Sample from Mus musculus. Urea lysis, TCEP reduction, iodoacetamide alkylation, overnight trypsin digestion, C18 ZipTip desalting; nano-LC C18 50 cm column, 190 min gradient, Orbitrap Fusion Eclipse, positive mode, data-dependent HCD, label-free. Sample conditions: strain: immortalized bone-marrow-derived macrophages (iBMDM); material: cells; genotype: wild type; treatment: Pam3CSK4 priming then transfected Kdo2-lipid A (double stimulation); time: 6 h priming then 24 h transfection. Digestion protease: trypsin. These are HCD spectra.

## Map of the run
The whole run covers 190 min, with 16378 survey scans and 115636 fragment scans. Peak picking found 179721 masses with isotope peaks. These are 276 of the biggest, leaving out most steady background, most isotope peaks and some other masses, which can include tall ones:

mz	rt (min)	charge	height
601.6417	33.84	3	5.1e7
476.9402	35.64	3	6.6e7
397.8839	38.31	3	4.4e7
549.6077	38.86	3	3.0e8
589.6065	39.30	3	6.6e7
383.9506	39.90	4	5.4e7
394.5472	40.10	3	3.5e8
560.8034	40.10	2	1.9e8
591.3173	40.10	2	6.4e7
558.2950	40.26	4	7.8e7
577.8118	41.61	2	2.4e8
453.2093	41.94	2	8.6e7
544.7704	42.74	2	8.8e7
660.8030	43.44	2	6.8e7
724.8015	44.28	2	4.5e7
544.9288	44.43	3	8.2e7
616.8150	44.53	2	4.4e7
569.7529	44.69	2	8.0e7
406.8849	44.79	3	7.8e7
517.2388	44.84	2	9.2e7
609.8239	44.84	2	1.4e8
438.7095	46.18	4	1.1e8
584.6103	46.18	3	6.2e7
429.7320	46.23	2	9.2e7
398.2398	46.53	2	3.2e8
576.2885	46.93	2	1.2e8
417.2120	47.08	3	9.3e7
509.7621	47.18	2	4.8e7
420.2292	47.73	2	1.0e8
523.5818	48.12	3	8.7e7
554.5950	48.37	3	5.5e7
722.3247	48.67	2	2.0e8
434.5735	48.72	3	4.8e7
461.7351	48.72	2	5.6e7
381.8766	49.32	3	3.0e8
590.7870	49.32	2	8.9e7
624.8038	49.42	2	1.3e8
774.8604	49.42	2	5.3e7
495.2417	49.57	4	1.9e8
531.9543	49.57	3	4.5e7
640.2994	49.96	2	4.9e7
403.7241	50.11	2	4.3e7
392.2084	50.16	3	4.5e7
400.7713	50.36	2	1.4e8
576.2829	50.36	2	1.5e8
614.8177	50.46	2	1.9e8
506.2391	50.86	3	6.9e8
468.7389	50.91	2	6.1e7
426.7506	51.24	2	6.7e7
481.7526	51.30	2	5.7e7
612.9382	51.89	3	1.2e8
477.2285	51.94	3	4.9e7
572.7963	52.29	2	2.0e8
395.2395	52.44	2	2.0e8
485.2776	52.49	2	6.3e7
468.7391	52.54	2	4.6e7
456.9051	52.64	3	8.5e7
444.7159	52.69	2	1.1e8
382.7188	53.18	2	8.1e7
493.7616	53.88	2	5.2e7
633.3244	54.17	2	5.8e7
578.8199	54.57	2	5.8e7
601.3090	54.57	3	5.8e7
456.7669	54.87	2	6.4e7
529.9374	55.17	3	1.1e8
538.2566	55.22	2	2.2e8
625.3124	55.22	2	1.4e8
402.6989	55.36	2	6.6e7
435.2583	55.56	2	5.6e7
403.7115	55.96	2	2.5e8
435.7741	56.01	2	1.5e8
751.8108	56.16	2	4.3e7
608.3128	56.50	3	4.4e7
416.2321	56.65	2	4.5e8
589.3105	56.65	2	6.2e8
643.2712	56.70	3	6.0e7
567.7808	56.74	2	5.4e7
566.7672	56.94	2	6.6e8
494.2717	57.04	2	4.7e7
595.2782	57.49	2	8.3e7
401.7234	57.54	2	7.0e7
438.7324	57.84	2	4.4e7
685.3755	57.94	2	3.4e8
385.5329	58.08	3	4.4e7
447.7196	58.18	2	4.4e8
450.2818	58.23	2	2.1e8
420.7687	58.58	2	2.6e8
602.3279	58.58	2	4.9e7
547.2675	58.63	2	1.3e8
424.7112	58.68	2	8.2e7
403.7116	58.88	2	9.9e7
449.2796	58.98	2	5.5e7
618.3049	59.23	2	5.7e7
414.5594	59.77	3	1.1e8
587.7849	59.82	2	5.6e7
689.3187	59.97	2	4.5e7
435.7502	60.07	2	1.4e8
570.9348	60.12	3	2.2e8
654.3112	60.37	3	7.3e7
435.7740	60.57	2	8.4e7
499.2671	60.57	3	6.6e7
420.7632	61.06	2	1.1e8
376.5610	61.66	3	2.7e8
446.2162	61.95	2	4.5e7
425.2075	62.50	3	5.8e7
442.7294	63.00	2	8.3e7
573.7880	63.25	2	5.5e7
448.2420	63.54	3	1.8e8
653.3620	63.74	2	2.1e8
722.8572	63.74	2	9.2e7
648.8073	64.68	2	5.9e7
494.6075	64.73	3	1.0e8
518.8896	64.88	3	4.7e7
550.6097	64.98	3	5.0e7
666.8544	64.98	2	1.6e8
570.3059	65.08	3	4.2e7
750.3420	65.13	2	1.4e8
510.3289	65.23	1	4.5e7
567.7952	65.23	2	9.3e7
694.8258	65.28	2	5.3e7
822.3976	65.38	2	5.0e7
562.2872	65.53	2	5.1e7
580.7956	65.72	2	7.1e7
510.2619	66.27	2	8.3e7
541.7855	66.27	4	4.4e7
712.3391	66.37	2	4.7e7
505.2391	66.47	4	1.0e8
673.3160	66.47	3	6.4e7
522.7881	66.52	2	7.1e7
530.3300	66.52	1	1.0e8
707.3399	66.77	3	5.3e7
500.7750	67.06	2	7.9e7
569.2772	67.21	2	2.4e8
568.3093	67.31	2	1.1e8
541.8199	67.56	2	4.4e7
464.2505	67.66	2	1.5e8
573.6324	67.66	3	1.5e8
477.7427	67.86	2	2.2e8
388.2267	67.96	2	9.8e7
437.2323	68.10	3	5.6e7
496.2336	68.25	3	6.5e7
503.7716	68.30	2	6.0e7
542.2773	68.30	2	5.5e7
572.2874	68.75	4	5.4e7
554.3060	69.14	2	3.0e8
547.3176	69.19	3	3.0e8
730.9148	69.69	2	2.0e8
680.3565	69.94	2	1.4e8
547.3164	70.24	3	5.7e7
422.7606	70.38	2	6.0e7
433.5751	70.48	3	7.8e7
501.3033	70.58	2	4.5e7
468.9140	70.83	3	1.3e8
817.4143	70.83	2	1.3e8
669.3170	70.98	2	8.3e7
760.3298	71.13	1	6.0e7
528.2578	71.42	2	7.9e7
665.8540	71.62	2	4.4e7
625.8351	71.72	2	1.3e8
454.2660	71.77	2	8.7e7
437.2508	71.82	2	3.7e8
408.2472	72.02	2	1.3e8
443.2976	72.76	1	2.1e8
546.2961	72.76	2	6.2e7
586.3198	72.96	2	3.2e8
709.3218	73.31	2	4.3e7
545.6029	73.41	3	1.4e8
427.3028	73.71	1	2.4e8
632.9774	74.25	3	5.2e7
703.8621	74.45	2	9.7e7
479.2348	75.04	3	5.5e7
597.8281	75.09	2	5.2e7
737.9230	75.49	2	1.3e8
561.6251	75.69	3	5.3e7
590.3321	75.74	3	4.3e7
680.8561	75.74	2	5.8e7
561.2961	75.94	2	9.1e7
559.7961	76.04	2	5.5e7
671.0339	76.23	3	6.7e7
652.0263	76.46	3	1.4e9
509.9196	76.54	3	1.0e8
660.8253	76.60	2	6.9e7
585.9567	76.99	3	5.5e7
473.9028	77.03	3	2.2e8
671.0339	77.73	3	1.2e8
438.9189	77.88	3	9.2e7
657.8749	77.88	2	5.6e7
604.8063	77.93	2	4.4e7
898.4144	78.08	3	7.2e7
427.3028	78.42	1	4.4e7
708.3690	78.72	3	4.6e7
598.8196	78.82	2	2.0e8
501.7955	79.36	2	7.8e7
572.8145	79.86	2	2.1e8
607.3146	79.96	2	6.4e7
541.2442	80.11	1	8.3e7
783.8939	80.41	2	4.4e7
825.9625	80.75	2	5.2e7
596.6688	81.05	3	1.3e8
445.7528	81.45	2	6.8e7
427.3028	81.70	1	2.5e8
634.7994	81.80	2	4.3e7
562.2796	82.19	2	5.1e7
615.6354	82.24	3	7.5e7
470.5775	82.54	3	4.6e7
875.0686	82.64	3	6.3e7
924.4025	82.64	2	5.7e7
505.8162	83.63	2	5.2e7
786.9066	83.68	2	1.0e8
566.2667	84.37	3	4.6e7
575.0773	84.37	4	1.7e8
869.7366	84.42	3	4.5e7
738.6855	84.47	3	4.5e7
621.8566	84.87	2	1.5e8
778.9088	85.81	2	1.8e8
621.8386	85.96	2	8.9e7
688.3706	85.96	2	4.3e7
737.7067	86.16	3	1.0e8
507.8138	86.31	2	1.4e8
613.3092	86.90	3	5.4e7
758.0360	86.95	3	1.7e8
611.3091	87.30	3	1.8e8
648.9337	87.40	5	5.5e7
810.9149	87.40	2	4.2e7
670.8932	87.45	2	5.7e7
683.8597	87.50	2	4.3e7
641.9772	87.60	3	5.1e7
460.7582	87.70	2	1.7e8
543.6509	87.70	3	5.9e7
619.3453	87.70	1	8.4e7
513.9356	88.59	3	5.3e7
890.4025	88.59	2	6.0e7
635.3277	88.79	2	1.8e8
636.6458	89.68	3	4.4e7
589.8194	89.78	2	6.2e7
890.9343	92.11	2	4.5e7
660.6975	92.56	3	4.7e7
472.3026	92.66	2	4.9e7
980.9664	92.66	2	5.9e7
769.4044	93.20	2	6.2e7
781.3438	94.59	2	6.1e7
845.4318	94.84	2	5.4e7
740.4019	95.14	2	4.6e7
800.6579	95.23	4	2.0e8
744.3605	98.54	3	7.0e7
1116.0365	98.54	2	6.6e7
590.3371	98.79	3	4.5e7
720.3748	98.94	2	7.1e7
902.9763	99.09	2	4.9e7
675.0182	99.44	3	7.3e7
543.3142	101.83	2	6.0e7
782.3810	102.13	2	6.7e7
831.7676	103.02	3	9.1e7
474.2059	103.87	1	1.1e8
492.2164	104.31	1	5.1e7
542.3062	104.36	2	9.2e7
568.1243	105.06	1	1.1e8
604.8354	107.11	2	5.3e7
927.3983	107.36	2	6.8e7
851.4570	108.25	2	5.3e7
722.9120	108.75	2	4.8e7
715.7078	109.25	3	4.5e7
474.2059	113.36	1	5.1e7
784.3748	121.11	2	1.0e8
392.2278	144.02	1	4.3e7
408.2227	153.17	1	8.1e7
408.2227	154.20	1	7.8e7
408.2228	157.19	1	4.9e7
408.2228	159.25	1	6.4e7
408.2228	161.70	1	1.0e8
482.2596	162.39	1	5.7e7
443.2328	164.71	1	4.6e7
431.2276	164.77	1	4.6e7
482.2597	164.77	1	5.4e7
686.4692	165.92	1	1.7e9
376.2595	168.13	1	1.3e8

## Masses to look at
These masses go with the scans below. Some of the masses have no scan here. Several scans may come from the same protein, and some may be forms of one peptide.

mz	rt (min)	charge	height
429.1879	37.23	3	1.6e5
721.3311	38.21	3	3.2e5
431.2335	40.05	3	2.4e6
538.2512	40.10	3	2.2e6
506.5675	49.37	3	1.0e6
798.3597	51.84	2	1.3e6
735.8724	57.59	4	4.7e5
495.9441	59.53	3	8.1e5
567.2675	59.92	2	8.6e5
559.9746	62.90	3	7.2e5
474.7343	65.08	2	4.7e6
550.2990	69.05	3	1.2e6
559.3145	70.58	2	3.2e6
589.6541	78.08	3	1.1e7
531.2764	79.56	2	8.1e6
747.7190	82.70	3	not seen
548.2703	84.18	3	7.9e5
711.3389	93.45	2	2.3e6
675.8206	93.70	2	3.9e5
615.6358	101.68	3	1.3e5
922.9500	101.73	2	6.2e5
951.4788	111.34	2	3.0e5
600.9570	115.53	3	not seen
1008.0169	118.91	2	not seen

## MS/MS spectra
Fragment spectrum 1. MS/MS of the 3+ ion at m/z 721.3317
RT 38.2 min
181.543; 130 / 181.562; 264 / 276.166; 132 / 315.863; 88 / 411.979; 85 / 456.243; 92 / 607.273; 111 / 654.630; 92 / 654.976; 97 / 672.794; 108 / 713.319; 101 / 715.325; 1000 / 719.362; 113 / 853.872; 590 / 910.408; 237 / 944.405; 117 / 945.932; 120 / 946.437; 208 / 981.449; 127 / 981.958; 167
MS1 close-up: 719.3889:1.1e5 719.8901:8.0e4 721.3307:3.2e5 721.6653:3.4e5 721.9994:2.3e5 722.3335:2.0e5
Top hit: EAAALGSHGSC(+57.02)SSEVEK(+57.02)ETR
Estimated confidence: 20%
Other candidates: EAAALGSHGSC(+57.02)SSEVE(+57.02)KETR (prob. 10%); EAAALGSHGSC(+57.02)SSEVEKE(+57.02)TR (prob. 10%)
The peaks do not settle the modification site.
Source protein: V-type proton ATPase subunit G 1 (Atp6v1g1, Q9CR51), if the peptide is right
Marked peaks under the best match: 715.325 precursor-H2O+++, 853.872 y15++, 910.408 y16++, 946.437 y17++ M+1, 981.958 y18++ M+1, 276.166 y2, 981.449 y18++, 945.932 y17++, 719.362 y5, 713.319 y12++, 456.243 b5

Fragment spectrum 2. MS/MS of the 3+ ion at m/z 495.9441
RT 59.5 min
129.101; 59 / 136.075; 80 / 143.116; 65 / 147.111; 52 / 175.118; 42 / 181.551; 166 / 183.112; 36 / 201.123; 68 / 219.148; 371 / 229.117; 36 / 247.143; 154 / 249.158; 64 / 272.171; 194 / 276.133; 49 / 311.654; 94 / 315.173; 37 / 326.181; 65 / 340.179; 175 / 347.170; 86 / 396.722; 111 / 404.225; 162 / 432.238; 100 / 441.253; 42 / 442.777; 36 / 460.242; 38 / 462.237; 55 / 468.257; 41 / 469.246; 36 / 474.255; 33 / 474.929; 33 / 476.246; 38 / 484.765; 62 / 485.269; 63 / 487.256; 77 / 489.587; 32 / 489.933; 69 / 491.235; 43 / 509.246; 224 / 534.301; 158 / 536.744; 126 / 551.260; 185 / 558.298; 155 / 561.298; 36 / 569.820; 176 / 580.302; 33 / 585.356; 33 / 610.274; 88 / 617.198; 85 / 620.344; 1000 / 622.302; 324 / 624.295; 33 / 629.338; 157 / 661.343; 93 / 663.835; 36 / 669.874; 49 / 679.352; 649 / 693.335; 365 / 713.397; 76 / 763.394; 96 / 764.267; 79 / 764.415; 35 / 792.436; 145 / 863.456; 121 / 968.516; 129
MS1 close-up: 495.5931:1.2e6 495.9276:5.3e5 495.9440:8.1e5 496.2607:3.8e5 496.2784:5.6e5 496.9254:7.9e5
Top hit: FVTAVSRPGLGEPR
Estimated confidence: 99%
Other candidates: none
Source protein: H-2 class I histocompatibility antigen, K-B alpha chain (H2-K1, P01901)
Marked peaks: 620.344 y12++, 219.148 a2, 272.171 y2, 569.820 y11++, 534.301 y10++, 247.143 b2, 968.516 y9, 489.933 precursor-H2O+++, 485.269 y9++ M+1, 484.765 y9++, 669.874 y13++, 175.118 y1, 441.253 y8++, 476.246 y9-NH3++, 561.298 y11-NH3++

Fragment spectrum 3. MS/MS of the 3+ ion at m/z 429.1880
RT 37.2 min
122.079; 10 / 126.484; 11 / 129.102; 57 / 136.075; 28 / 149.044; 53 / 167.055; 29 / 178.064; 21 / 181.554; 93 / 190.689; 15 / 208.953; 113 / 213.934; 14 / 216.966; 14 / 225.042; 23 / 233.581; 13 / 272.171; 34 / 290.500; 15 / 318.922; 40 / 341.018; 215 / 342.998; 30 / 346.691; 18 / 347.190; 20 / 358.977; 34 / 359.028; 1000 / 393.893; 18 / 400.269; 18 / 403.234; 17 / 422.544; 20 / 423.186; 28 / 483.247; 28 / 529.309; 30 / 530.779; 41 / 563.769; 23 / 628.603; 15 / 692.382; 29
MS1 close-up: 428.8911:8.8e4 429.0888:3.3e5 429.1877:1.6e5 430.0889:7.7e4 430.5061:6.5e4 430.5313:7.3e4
Top hit: C(+57.02)C(+57.02)C(+57.02)IYEKPR
Estimated confidence: 90%
Other candidates: none
Source protein: E3 ubiquitin-protein ligase PPP1R11 (Ppp1r11, A5A4Y9)
Marked peaks: 272.171 y2, 529.309 y4, 692.382 y5, 136.075 immonium Y, 423.186 precursor-H2O+++, 483.247 y7++, 346.691 y5++, 400.269 y3, 403.234 y6++

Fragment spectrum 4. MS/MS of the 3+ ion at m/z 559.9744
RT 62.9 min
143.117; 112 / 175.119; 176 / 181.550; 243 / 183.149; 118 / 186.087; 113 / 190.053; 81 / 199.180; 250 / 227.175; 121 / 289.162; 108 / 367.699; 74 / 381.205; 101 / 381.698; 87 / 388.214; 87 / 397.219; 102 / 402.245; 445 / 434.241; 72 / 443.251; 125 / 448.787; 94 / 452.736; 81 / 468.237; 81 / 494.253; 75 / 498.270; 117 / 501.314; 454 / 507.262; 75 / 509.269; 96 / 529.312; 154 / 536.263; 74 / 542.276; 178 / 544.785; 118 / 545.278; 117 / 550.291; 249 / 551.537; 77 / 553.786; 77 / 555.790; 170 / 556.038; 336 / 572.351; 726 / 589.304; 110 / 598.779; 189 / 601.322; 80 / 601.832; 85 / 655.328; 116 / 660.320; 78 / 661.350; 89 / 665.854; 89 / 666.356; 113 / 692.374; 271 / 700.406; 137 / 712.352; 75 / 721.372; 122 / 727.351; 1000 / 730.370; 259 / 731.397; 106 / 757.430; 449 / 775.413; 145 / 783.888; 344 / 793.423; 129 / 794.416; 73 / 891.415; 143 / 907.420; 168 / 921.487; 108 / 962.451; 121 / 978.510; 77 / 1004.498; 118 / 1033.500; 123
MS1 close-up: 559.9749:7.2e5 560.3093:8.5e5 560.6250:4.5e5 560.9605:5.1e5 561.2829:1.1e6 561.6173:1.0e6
Top hit: K(+57.02)PFVYTQGQAVLNR
Estimated confidence: 55%
Other candidates: (+57.02)-KPFVYTQGQAVLNR (prob. 15%)
The peaks do not settle the modification site.
Source protein: Aminopeptidase B (Rnpep, Q8VCT3), if the peptide is right
Marked peaks under the best match: 572.351 y5, 501.314 y4, 757.430 y7, 402.245 y3, 692.374 b5, 175.119 y1, 529.312 b4, 775.413 b6-H2O, 700.406 y6, 793.423 b6, 443.251 y8++, 544.785 b9-H2O++, 498.270 y13+++, 545.278 b9-NH3++, 589.304 b10++, 289.162 y2, 921.487 b7, 397.219 b6++, 388.214 b6-H2O++, 452.736 b7-NH3++, 553.786 b9++, 978.510 b8, 507.262 int. PFVY

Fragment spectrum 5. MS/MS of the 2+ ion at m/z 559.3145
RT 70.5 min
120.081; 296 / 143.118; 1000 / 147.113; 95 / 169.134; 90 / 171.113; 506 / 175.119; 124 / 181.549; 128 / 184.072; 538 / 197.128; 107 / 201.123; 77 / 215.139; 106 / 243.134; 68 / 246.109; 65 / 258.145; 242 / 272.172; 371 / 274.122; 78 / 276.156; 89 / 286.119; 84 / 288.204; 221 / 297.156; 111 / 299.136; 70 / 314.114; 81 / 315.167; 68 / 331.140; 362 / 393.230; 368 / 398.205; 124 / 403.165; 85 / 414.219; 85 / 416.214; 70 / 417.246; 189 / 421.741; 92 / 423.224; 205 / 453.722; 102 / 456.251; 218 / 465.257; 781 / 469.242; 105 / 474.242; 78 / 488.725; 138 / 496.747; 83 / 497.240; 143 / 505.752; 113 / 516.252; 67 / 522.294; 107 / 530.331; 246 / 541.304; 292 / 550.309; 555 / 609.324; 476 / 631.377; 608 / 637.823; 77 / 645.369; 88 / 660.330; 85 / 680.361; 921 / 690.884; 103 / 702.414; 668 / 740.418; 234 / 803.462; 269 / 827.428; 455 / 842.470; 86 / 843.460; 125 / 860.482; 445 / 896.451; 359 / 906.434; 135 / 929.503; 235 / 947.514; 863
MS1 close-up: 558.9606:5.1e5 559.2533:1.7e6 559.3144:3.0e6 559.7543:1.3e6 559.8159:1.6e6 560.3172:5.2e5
Top hit: GLSGTATLELR
Estimated confidence: 99%
Other candidates: none
Source protein: Aminopeptidase B (Rnpep, Q8VCT3)
Marked peaks: 143.118 a2, 947.514 y9, 465.257 y9-H2O++, 702.414 y6, 631.377 y5, 550.309 precursor-H2O++, 171.113 b2, 860.482 y8, 393.230 y7-H2O++, 803.462 y7, 530.331 y4, 258.145 b3, 929.503 y9-H2O, 288.204 y2, 417.246 y3, 843.460 y8-NH3, 398.205 b5-H2O, 175.119 y1, 297.156 b4-H2O, 197.128 int. TL-H2O, 522.294 y10-NH3++, 215.139 int. TL, 469.242 b6-H2O, 421.741 y8-H2O++, 842.470 y8-H2O, 201.123 int. LS, 416.214 b5, 315.167 b4, 243.134 int. LE, 246.109 int. SGT

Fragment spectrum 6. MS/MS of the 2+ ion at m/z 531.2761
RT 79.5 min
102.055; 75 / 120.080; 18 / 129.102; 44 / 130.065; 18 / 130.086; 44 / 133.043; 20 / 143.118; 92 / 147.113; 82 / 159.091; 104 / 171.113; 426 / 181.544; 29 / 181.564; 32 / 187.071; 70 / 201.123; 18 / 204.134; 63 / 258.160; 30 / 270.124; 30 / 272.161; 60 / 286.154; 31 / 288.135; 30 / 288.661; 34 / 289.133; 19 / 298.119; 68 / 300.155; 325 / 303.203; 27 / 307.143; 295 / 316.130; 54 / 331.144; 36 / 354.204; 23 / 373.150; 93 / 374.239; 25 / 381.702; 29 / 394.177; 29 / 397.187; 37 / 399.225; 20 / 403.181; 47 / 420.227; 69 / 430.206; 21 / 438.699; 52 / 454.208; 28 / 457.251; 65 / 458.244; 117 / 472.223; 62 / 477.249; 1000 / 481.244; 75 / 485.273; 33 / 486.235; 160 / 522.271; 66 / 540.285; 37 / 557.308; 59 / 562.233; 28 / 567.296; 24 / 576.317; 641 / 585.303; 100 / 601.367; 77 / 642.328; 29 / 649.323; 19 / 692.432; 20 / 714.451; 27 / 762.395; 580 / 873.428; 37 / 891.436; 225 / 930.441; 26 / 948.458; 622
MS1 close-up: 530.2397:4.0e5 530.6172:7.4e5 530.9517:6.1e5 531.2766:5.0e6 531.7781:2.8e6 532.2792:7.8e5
Top hit: LGEWVGLC(+57.02)K
Estimated confidence: 99%
Other candidates: none
Source protein: Small ribosomal subunit protein eS12 (Rps12, P63323)
Marked peaks: 477.249 y4, 576.317 y5, 948.458 y8, 762.395 y6, 171.113 b2, 300.155 b3, 307.143 y2, 891.436 y7, 486.235 b4, 159.091 immonium W, 585.303 b5, 373.150 int. GEW, 143.118 a2, 147.113 y1, 102.055 immonium E, 187.071 int. GE, 420.227 y3, 298.119 int. EW-H2O, 522.271 precursor-H2O++, 272.161 a3, 557.308 a5, 316.130 int. EW, 129.102 y1-H2O, 130.086 y1-NH3, 873.428 y7-H2O, 331.144 int. GLC(+57.02), 288.661 y5++, 286.154 int. WV, 258.160 int. WV-CO, 288.135 int. EW-CO, 642.328 b6, 381.702 y6++, 930.441 y8-H2O, 567.296 b5-H2O, 133.043 immonium C(cam), 289.133 y2-H2O

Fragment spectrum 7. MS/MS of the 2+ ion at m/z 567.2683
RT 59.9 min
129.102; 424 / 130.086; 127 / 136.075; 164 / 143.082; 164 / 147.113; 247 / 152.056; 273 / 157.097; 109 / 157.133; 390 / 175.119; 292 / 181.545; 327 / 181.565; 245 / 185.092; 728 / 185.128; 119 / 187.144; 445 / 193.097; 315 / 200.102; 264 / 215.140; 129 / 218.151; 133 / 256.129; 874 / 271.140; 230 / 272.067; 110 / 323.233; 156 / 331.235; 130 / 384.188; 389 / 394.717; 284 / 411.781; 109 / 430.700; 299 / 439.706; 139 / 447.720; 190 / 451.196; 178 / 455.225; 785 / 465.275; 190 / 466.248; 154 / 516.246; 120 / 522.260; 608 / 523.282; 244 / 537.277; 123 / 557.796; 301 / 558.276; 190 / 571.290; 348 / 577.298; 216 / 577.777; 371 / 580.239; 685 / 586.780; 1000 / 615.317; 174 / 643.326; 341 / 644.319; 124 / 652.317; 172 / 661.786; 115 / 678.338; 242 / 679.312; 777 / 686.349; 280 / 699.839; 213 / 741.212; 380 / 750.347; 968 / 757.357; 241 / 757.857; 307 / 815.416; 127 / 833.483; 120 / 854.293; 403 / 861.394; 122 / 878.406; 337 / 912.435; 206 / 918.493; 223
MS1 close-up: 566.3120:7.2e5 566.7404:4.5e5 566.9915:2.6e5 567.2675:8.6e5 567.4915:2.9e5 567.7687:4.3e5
Top hit: (+42.01)-AAAQAVEEM(+15.99)R
Estimated confidence: 99%
Other candidates: none
Source protein: DNA-directed RNA polymerases I and III subunit RPAC1 (Polr1c, P52432)
Marked peaks: 750.347 y6, 256.129 b3, 455.225 b5, 679.312 y5, 185.092 b2, 580.239 y4, 384.188 b4, 878.406 y7, 430.700 y7-H2O++, 175.119 y1, 686.349 y6-CH4SO, 271.140 int. AAQ, 451.196 y3, 439.706 y7++, 157.097 a2

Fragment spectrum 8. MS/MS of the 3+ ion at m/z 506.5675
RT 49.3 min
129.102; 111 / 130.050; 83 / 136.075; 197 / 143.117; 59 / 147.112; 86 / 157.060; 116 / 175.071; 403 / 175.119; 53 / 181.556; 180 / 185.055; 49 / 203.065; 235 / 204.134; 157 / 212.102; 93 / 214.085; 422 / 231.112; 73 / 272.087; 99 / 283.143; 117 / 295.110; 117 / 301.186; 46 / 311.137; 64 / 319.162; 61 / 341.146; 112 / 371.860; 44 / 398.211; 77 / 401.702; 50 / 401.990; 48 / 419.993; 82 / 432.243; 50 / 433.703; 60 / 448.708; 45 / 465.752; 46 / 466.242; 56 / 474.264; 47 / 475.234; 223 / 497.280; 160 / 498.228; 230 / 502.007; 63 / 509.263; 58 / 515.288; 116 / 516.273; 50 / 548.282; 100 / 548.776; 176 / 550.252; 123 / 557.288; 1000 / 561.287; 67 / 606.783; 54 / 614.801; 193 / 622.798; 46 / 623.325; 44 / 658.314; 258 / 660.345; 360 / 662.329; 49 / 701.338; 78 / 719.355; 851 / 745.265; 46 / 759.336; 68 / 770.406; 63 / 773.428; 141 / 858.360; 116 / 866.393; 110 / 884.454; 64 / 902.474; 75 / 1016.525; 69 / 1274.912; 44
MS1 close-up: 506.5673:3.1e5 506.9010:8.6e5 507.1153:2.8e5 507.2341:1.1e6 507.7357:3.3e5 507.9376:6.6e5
Top hit: DSSDPNELYVNHK
Estimated confidence: 99%
Other candidates: none
Source protein: DNA-directed RNA polymerases I and III subunit RPAC1 (Polr1c, P52432)
Marked peaks: 557.288 y9++, 175.071 a2, 660.345 y5, 658.314 y11++, 203.065 b2, 136.075 immonium Y, 614.801 y10++, 548.776 y9-NH3++, 497.280 y4, 773.428 y6, 858.360 b8, 341.146 int. PNE, 129.102 y1-H2O, 548.282 y9-H2O++, 272.087 b3-H2O, 212.102 int. PN, 147.112 y1, 398.211 y3, 902.474 y7, 1016.525 y8, 884.454 y7-H2O, 185.055 b2-H2O, 745.265 b7

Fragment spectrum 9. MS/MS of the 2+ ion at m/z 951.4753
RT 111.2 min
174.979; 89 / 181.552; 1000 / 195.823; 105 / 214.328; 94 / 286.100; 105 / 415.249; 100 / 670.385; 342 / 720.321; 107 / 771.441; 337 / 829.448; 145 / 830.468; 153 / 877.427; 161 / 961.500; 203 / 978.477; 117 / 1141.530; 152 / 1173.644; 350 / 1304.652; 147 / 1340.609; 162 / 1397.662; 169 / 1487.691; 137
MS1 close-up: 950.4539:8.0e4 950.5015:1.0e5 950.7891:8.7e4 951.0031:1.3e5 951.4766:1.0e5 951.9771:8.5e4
Top hit: STILFGAAYTC(+57.02)LEAATGR
Estimated confidence: 90%
Other candidates: none
Source protein: Aminopeptidase B (Rnpep, Q8VCT3)
Marked peaks: 1340.609 y13, 877.427 y8, 1141.530 y10, 1487.691 y14, 978.477 y9, 415.249 b4

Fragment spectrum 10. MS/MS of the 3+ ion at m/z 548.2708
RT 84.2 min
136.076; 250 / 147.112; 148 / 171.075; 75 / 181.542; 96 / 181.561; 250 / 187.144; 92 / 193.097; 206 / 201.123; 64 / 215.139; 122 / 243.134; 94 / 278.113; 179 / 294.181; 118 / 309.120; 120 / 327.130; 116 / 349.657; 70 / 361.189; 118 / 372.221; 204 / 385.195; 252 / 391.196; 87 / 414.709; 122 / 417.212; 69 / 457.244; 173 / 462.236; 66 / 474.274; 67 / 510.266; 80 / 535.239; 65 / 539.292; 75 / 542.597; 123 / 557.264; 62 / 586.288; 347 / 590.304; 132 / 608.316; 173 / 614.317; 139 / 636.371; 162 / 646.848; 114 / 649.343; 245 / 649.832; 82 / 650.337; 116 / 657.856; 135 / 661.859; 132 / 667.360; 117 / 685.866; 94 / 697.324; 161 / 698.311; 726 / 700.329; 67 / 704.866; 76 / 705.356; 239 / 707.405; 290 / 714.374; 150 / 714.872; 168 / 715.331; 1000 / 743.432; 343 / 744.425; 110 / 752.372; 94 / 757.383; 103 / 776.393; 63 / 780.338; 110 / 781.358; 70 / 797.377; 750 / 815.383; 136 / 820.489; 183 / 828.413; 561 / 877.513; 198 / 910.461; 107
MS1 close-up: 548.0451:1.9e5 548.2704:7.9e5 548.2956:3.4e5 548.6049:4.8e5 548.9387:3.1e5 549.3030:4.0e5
Top hit: ESQAK(+57.02)DVIEEYFK
Estimated confidence: 45%
Other candidates: ESQAKD(+57.02)VIEEYFK (prob. 25%)
The peaks do not settle the modification site.
Source protein: Small ribosomal subunit protein eS12 (Rps12, P63323), if the peptide is right
Marked peaks under the best match: 715.331 y5, 797.377 b7-H2O, 698.311 b6-H2O, 828.413 y6, 586.288 y4, 136.076 immonium Y, 705.356 y11-NH3++, 457.244 y3, 697.324 y5-H2O, 147.112 y1, 614.317 y9++, 815.383 b7, 542.597 precursor-NH3+++, 215.139 int. IE-CO, 414.709 y6++, 294.181 y2, 650.337 y10++ M+1, 327.130 b3-H2O, 910.461 b8-H2O, 757.383 y12++, 243.134 int. IE, 649.832 y10++, 704.866 y11-H2O++, 349.657 b6-H2O++, 535.239 int. IEEY

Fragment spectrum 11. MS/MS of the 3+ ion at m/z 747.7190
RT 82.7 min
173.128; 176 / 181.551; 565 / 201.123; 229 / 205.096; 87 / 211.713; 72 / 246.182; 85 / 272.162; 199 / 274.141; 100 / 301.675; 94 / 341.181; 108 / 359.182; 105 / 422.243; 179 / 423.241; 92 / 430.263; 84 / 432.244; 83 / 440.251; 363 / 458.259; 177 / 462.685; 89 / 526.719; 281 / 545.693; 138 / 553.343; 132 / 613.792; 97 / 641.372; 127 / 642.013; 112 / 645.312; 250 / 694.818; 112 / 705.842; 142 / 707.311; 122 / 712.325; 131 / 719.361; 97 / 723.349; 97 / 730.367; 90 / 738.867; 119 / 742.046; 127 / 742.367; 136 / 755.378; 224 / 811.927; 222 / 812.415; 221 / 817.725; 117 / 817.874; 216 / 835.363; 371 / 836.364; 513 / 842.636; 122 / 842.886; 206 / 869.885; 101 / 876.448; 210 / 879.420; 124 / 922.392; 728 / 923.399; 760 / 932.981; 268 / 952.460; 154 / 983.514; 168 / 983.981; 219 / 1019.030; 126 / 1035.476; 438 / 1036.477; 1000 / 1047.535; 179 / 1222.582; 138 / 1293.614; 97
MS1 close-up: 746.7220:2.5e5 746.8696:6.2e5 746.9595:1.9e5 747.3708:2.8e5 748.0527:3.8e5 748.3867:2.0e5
Top hit: FGATLEIVTD(+57.02)KSQEGSQFVK
Estimated confidence: 15%
Other candidates: FGATLEIVTDK(+57.02)SQEGSQFVK (prob. 15%); FGATLEIVTDKSQE(+57.02)GSQFVK (prob. 5%)
The peaks do not settle the modification site.
Source protein: Eukaryotic peptide chain release factor subunit 1 (Etf1, Q8BWY3), if the peptide is right
Marked peaks under the best match: 932.981 y16++, 755.378 y13++, 811.927 y14++, 876.448 y15++, 1047.535 y19++, 983.514 y17++, 705.842 y12++, 742.046 precursor-NH3+++, 1019.030 y18++, 205.096 b2, 246.182 y2

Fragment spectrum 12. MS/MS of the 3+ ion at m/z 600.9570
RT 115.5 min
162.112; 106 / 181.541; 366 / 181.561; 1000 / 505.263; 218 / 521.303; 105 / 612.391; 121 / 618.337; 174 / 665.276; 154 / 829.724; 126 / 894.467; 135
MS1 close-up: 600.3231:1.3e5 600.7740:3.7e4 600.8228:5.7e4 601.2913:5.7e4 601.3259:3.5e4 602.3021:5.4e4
Top hit: EEYSGVIEEFLATGEK
Estimated confidence: 90%
Other candidates: none
Source protein: Aminopeptidase B (Rnpep, Q8VCT3)
Marked peaks: 505.263 y5, 618.337 y6, 665.276 b6, 894.467 y8

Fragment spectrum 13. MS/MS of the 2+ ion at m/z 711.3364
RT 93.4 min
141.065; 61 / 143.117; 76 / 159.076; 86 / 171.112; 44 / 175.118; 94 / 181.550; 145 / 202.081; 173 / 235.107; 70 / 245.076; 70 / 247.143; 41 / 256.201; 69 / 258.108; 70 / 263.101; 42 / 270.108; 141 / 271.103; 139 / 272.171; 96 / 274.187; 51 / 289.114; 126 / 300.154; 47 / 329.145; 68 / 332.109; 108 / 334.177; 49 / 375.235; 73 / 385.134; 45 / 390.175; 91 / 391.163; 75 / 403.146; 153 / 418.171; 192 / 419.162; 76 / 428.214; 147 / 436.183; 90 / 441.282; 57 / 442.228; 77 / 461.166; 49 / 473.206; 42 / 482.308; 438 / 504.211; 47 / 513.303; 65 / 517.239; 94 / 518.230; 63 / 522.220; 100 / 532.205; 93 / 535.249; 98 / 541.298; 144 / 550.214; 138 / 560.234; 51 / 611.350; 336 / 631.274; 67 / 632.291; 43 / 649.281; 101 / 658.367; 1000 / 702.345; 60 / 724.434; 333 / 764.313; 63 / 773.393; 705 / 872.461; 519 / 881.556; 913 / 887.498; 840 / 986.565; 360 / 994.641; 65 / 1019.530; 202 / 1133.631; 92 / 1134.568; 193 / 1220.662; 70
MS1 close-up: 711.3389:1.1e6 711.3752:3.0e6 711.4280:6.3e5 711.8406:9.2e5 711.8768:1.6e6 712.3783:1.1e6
Top hit: ASEDFVDPWTVR
Estimated confidence: 99%
Other candidates: none
Source protein: Tryptophan--tRNA ligase, cytoplasmic (Wars1, P32921)
Marked peaks: 658.367 y5, 773.393 y6, 872.461 y7, 1019.530 y8, 403.146 b4, 270.108 b3-H2O, 550.214 b5, 332.109 int. SED, 649.281 b6, 522.220 a5, 175.118 y1, 532.205 b5-H2O, 159.076 b2, 375.235 y3, 631.274 b6-H2O, 764.313 b7, 141.065 b2-H2O, 274.187 y2, 385.134 b4-H2O
Looks chimeric with: SNSFVYLEPLPR (2+, m/z 711.38): 202.081 b2, 272.171 y2, 289.114 b3, 436.183 b4, 482.308 y4, 535.249 b5, 611.350 y5, 724.434 y6, 887.498 y7, 986.565 y8, 1133.631 y9, 1220.662 y10

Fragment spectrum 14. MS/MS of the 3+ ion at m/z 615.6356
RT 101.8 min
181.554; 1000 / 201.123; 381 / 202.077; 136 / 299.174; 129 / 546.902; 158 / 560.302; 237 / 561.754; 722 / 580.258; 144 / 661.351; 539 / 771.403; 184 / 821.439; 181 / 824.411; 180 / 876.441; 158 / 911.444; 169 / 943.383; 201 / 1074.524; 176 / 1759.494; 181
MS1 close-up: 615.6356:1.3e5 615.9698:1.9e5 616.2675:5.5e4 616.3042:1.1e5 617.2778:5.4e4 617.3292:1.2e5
Top hit: DLTLEQAYSYTVENAK
Estimated confidence: 90%
Other candidates: none
Source protein: Tryptophan--tRNA ligase, cytoplasmic (Wars1, P32921)
Marked peaks: 661.351 y6, 201.123 a2, 560.302 y5, 824.411 y7, 911.444 y8

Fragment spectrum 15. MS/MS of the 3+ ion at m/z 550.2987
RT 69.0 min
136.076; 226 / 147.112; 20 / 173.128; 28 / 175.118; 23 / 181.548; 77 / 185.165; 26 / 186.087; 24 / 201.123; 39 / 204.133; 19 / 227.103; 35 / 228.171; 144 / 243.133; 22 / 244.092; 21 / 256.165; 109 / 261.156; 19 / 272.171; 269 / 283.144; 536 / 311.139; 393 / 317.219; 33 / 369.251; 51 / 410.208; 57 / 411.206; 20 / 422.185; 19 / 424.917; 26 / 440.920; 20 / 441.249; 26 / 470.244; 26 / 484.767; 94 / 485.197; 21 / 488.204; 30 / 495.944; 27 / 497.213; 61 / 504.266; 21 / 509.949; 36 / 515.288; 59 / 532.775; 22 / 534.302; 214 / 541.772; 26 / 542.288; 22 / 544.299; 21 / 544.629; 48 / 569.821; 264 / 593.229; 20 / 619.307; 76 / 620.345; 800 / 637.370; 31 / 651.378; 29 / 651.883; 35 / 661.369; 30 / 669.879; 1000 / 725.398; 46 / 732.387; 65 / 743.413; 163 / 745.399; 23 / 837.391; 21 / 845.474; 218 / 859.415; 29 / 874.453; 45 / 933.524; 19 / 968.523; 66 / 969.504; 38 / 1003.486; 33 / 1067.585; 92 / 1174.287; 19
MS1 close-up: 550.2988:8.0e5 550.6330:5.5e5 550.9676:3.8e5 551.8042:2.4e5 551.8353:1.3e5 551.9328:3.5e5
Relative to scan 2, this peptide measures about 163.06 Da heavier. Recurring here: scan 2's y2, y8++, y9, y9++, y10++, y11++, y12++ and y13++. Shifted by that mass: that scan's b2 to 410.208 (b3 here).
Top hit: YFVTAVSRPGLGEPR
Estimated confidence: 99%
Other candidates: none
Source protein: H-2 class I histocompatibility antigen, K-B alpha chain (H2-K1, P01901)
Marked peaks: 669.879 y13++, 620.345 y12++, 283.144 a2, 311.139 b2, 272.171 y2, 569.821 y11++, 136.076 immonium Y, 534.302 y10++, 743.413 y14++, 484.767 y9++, 968.523 y9, 410.208 b3, 725.398 y7, 201.123 int. VT, 227.103 int. EP, 661.369 y13-NH3++, 173.128 int. VT-CO, 495.944 y14+++, 441.249 y8++, 175.118 y1, 544.299 precursor-H2O+++

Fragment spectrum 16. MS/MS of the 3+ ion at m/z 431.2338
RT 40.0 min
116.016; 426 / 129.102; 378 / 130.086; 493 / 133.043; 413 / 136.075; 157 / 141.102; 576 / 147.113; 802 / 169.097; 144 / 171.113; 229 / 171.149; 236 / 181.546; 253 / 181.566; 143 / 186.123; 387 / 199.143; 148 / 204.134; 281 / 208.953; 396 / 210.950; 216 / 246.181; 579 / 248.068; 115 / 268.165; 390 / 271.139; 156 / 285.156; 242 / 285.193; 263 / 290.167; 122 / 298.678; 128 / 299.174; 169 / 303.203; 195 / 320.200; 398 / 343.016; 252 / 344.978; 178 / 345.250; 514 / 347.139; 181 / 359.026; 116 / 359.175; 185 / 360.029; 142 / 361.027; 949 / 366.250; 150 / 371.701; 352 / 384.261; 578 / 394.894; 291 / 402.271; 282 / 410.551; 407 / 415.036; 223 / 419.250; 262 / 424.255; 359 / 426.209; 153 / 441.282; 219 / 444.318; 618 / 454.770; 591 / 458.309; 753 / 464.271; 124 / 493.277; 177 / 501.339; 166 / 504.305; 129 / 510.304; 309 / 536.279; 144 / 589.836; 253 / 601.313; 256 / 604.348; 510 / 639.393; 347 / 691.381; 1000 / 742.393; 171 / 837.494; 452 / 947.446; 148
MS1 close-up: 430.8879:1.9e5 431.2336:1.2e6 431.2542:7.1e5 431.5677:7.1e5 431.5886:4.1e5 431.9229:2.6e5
Top hit: (+57.02)-KVVGC(+57.02)SC(+57.02)VVVK
Estimated confidence: 65%
Other candidates: K(+57.02)VVGC(+57.02)SC(+57.02)VVVK (prob. 20%)
The peaks do not settle the modification site.
Source protein: Small ribosomal subunit protein eS12 (Rps12, P63323)
Marked peaks under the best match: 691.381 y6, 147.113 y1, 444.318 y4, 246.181 y2, 384.261 b3, 345.250 y3, 604.348 y5, 130.086 y1-NH3, 133.043 immonium C(cam), 268.165 b2-NH3, 186.123 b1, 129.102 y1-H2O, 424.255 b4-NH3, 285.193 b2, 601.313 b5, 441.282 b4, 359.175 int. C(+57.02)VV, 347.139 int. SC(+57.02)V, 426.209 y7++, 366.250 b3-H2O, 947.446 b8

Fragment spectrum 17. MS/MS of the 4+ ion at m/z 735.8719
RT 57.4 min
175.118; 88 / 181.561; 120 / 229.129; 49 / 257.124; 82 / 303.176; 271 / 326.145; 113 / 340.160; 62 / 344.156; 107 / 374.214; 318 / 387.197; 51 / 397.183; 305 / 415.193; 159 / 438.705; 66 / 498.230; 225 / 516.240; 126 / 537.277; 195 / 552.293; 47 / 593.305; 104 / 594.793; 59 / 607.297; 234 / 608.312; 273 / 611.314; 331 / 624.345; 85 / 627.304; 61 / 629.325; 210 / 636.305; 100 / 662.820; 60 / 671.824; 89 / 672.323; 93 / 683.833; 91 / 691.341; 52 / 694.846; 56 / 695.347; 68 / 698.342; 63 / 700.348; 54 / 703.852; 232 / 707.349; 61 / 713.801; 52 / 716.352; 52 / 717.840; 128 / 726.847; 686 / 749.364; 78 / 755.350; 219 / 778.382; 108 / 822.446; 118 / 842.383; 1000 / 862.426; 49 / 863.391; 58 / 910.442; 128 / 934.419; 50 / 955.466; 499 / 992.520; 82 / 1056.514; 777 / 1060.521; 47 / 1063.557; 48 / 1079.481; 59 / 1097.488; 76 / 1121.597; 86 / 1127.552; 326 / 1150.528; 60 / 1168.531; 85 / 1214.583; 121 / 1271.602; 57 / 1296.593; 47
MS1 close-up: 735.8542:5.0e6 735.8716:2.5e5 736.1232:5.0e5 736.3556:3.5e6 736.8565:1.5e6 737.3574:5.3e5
Top hit: RPTTPAPTPTTPPQPPDPSKPPPGPM(+15.99)QH
Estimated confidence: 60%
Other candidates: none
Source protein: E3 ubiquitin-protein ligase PPP1R11 (Ppp1r11, A5A4Y9), if the peptide is right
Marked peaks: 607.297 y17+++, 910.442 y17++, 822.446 b8, 1121.597 b11, 624.345 b6, 749.364 y14++, 438.705 y8++, 594.793 y11++, 552.293 b11-H2O++
Looks chimeric with: AGAGSATLSM(+15.99)AYAGAR (2+, m/z 735.85): 175.118 y1, 257.124 b4, 303.176 y3, 344.156 b5, 374.214 y4, 415.193 b6, 516.240 b7, 537.277 y5, 608.312 y6, 629.325 b8, 716.352 b9, 755.350 y7, 842.383 y8, 863.391 b10, 955.466 y9, 1056.514 y10, 1097.488 b12, 1127.552 y11, 1168.531 b13, 1214.583 y12, 1271.602 y13, 1296.593 b15

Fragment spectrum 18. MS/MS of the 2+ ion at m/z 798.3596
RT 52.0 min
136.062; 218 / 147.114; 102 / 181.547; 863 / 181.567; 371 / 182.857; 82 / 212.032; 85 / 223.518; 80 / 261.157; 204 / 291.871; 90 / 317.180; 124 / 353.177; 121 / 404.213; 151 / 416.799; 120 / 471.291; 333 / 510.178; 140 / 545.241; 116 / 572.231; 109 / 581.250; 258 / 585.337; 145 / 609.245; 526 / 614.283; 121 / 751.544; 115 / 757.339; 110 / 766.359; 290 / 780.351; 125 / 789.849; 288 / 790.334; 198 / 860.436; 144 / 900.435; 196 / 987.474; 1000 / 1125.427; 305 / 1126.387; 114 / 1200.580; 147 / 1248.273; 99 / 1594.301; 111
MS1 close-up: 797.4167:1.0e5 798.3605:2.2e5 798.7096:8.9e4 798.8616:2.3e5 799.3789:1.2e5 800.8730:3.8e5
Top hit: (-17.03)-QHM(+15.99)NVSGEENPLNK
Estimated confidence: 99%
Other candidates: none
Source protein: Aminopeptidase B (Rnpep, Q8VCT3)
Marked peaks: 987.474 y9, 609.245 b5, 471.291 y4, 1125.427 b10, 766.359 precursor-CH4SO++, 789.849 precursor-NH3++, 581.250 a5, 261.157 y2, 900.435 y8, 1200.580 y11, 585.337 y5, 510.178 b4, 147.114 y1

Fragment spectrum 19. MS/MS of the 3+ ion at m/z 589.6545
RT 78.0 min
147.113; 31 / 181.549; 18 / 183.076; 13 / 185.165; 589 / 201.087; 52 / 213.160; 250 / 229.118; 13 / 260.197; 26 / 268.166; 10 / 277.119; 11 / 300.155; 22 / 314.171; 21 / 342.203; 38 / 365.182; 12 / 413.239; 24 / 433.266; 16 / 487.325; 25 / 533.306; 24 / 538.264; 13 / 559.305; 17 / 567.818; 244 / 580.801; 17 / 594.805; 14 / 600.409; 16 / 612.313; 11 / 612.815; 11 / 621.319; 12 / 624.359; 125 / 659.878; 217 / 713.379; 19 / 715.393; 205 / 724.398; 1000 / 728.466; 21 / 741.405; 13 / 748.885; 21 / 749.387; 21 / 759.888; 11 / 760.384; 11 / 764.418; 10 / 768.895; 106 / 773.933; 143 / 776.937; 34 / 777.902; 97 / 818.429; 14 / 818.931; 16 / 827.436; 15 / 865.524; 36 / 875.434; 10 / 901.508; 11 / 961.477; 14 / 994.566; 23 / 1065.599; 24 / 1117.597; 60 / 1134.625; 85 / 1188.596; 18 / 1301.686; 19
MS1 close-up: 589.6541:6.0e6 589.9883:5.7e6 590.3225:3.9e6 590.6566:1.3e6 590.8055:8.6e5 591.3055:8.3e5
Top hit: no peptide assigned

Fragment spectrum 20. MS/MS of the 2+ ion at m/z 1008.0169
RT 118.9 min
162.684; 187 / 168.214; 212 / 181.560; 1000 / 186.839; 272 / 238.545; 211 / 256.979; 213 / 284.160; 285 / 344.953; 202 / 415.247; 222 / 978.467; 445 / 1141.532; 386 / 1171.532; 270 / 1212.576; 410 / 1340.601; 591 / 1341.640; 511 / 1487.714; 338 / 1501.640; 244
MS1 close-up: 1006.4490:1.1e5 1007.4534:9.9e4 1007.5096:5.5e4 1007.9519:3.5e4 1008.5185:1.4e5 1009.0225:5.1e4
Against scan 9, the neutral mass is about 113.08 Da heavier. The peaks in common include that scan's y9, y10, y13 and y14.
Top hit: ISTILFGAAYTC(+57.02)LEAATGR
Estimated confidence: 90%
Other candidates: none
Source protein: Aminopeptidase B (Rnpep, Q8VCT3)
Marked peaks: 1340.601 y13, 978.467 y9, 1212.576 y11, 1141.532 y10, 1487.714 y14, 284.160 b3-H2O, 415.247 b4

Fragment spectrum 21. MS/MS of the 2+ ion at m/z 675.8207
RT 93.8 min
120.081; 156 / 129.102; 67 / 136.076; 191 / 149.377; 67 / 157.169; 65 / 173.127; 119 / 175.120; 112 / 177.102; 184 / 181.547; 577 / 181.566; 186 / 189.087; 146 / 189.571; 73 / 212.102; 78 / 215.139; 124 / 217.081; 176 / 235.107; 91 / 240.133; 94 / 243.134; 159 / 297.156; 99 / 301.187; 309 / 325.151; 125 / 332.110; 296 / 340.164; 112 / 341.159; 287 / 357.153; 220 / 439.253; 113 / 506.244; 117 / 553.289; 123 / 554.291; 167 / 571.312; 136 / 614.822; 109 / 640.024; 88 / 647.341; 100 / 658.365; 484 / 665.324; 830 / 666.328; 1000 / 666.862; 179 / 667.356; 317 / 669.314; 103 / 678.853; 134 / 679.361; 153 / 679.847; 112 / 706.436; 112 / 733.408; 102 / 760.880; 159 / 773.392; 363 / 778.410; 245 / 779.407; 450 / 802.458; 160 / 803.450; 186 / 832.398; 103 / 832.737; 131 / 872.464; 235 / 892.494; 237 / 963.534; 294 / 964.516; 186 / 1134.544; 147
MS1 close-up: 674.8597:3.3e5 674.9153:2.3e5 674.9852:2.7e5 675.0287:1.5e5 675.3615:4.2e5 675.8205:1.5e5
Relative to scan 13, the neutral mass is about 71.03 Da lighter. Recurring here: scan 13's y1, y5, y6 and y7. Shifted by that mass: that scan's b4 to 332.110 (b3 here).
Top hit: SEDFVDPWTVR
Estimated confidence: 99%
Other candidates: none
Source protein: Tryptophan--tRNA ligase, cytoplasmic (Wars1, P32921)
Marked peaks: 658.365 y5, 773.392 y6, 332.110 b3, 872.464 y7, 217.081 b2, 120.081 immonium F, 1134.544 y9, 189.087 a2, 175.120 y1

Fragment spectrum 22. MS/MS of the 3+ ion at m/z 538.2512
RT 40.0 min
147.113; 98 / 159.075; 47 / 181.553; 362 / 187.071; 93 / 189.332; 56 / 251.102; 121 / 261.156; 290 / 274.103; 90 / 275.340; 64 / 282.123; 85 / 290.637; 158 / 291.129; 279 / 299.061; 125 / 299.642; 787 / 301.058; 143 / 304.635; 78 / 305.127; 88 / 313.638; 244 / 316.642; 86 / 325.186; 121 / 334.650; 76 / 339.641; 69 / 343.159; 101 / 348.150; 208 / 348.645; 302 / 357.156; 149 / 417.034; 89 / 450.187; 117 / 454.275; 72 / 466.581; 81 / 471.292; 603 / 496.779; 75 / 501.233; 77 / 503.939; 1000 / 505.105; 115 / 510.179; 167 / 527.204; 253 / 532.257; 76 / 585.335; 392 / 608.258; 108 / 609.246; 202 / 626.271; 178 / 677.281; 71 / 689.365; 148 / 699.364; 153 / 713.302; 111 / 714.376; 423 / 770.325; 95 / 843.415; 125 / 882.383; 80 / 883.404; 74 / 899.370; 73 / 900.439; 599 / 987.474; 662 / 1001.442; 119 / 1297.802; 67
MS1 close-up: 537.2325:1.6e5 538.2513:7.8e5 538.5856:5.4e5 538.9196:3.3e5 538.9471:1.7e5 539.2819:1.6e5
Against scan 18, the neutral mass is about 17.03 Da heavier. The peaks in common include that scan's y1, y2, y4, y5, y8 and y9. Moved by the same mass: scan 18's b4 to 527.204, b5 to 626.271.
Top hit: QHM(+15.99)NVSGEENPLNK
Estimated confidence: 99%
Other candidates: none
Source protein: Aminopeptidase B (Rnpep, Q8VCT3)
Marked peaks: 987.474 y9, 471.292 y4, 900.439 y8, 714.376 y6, 585.335 y5, 348.645 b6-NH3++, 261.156 y2, 527.204 b4, 313.638 b5++, 348.150 b6-H2O++, 609.246 b5-NH3, 626.271 b5, 510.179 b4-NH3, 357.156 b6++, 843.415 y7, 325.186 int. NPL, 450.187 b8++, 713.302 b6, 608.258 b5-H2O, 147.113 y1, 770.325 b7, 187.071 int. GE, 274.103 int. SGE, 305.127 b5-NH3++, 304.635 b5-H2O++, 899.370 b8, 159.075 int. GE-CO

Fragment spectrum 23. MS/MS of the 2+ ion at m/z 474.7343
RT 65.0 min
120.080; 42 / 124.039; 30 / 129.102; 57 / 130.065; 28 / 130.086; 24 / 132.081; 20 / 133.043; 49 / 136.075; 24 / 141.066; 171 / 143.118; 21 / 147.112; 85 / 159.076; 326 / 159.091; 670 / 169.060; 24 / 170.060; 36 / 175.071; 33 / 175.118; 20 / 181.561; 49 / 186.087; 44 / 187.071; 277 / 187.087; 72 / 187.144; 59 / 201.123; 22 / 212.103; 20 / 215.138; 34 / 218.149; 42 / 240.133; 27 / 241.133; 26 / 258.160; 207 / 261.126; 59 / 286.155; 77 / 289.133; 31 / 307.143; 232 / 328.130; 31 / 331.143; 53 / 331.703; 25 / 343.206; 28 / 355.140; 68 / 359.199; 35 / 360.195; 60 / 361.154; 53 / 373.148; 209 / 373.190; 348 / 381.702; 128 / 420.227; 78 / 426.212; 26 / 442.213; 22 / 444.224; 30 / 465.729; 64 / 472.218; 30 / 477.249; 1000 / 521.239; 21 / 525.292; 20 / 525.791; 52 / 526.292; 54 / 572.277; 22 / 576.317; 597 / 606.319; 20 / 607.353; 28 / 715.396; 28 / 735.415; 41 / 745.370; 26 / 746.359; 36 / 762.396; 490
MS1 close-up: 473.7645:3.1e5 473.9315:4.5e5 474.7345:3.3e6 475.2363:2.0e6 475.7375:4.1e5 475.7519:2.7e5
Compared with scan 6, this peptide measures about 113.08 Da lighter. The peaks in common include that scan's y1, y2, y3, y4, y5, y6 and y6++. Shifted by that mass: that scan's b3 to 187.071 (b2 here), b4 to 373.148 (b3 here), b5 to 472.218 (b4 here).
Top hit: GEWVGLC(+57.02)K
Estimated confidence: 99%
Other candidates: none
Source protein: Small ribosomal subunit protein eS12 (Rps12, P63323)
Marked peaks: 477.249 y4, 159.091 immonium W, 576.317 y5, 762.396 y6, 373.190 y6-NH3++, 159.076 a2, 187.071 b2, 307.143 y2, 373.148 b3, 258.160 int. WV-CO, 381.702 y6++, 147.112 y1, 420.227 y3, 286.155 int. WV, 355.140 b3-H2O, 465.729 precursor-H2O++, 129.102 y1-H2O, 331.143 int. GLC(+57.02), 133.043 immonium C(cam), 289.133 y2-H2O, 472.218 b4, 444.224 a4, 745.370 y6-NH3, 130.086 y1-NH3, 169.060 b2-H2O

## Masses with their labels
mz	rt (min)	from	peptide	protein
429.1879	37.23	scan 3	C(+57.02)C(+57.02)C(+57.02)IYEKPR	Ppp1r11
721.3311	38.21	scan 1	EAAALGSHGSC(+57.02)SSEVEK(+57.02)ETR (only a guess)	Atp6v1g1, if the peptide is right
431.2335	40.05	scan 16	(+57.02)-KVVGC(+57.02)SC(+57.02)VVVK (site uncertain)	Rps12
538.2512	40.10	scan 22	QHM(+15.99)NVSGEENPLNK	Rnpep
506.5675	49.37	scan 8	DSSDPNELYVNHK	Polr1c
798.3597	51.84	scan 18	(-17.03)-QHM(+15.99)NVSGEENPLNK	Rnpep
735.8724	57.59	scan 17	RPTTPAPTPTTPPQPPDPSKPPPGPM(+15.99)QH (uncertain)	Ppp1r11, if the peptide is right
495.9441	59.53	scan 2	FVTAVSRPGLGEPR	H2-K1
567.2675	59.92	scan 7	(+42.01)-AAAQAVEEM(+15.99)R	Polr1c
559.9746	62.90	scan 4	K(+57.02)PFVYTQGQAVLNR (uncertain)	Rnpep, if the peptide is right
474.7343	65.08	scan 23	GEWVGLC(+57.02)K	Rps12
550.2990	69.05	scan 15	YFVTAVSRPGLGEPR	H2-K1
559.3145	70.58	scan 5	GLSGTATLELR	Rnpep
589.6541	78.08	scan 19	not assigned	-
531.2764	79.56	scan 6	LGEWVGLC(+57.02)K	Rps12
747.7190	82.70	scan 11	FGATLEIVTD(+57.02)KSQEGSQFVK (only a guess)	Etf1, if the peptide is right
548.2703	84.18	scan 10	ESQAK(+57.02)DVIEEYFK (only a guess)	Rps12, if the peptide is right
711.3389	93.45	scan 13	ASEDFVDPWTVR	Wars1
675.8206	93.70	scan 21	SEDFVDPWTVR	Wars1
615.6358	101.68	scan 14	DLTLEQAYSYTVENAK	Wars1
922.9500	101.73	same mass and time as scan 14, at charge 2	DLTLEQAYSYTVENAK	Wars1
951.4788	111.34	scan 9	STILFGAAYTC(+57.02)LEAATGR	Rnpep
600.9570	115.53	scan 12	EEYSGVIEEFLATGEK	Rnpep
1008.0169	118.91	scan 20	ISTILFGAAYTC(+57.02)LEAATGR	Rnpep

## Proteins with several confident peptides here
- Scans 2 and 15: 2 peptides of H-2 class I histocompatibility antigen, K-B alpha chain (H2-K1, P01901). These scans cover residues 28-42 of its 369 residues.
- Scans 5, 9, 12, 18, 20 and 22: 5 peptides of Aminopeptidase B (Rnpep, Q8VCT3). These scans cover residues 58-68, 261-276, 358-376 and 381-394 of its 650 residues. Scan 4 may belong here too.
- Scans 6, 16 and 23: 3 peptides of Small ribosomal subunit protein eS12 (Rps12, P63323). These scans cover residues 85-93 and 102-112 of its 132 residues. Scan 10 may belong here too.
- Scans 7 and 8: 2 peptides of DNA-directed RNA polymerases I and III subunit RPAC1 (Polr1c, P52432). These scans cover residues 2-11 and 155-167 of its 346 residues.
- Scans 13, 14 and 21: 3 peptides of Tryptophan--tRNA ligase, cytoplasmic (Wars1, P32921). These scans cover residues 84-95 and 209-224 of its 481 residues.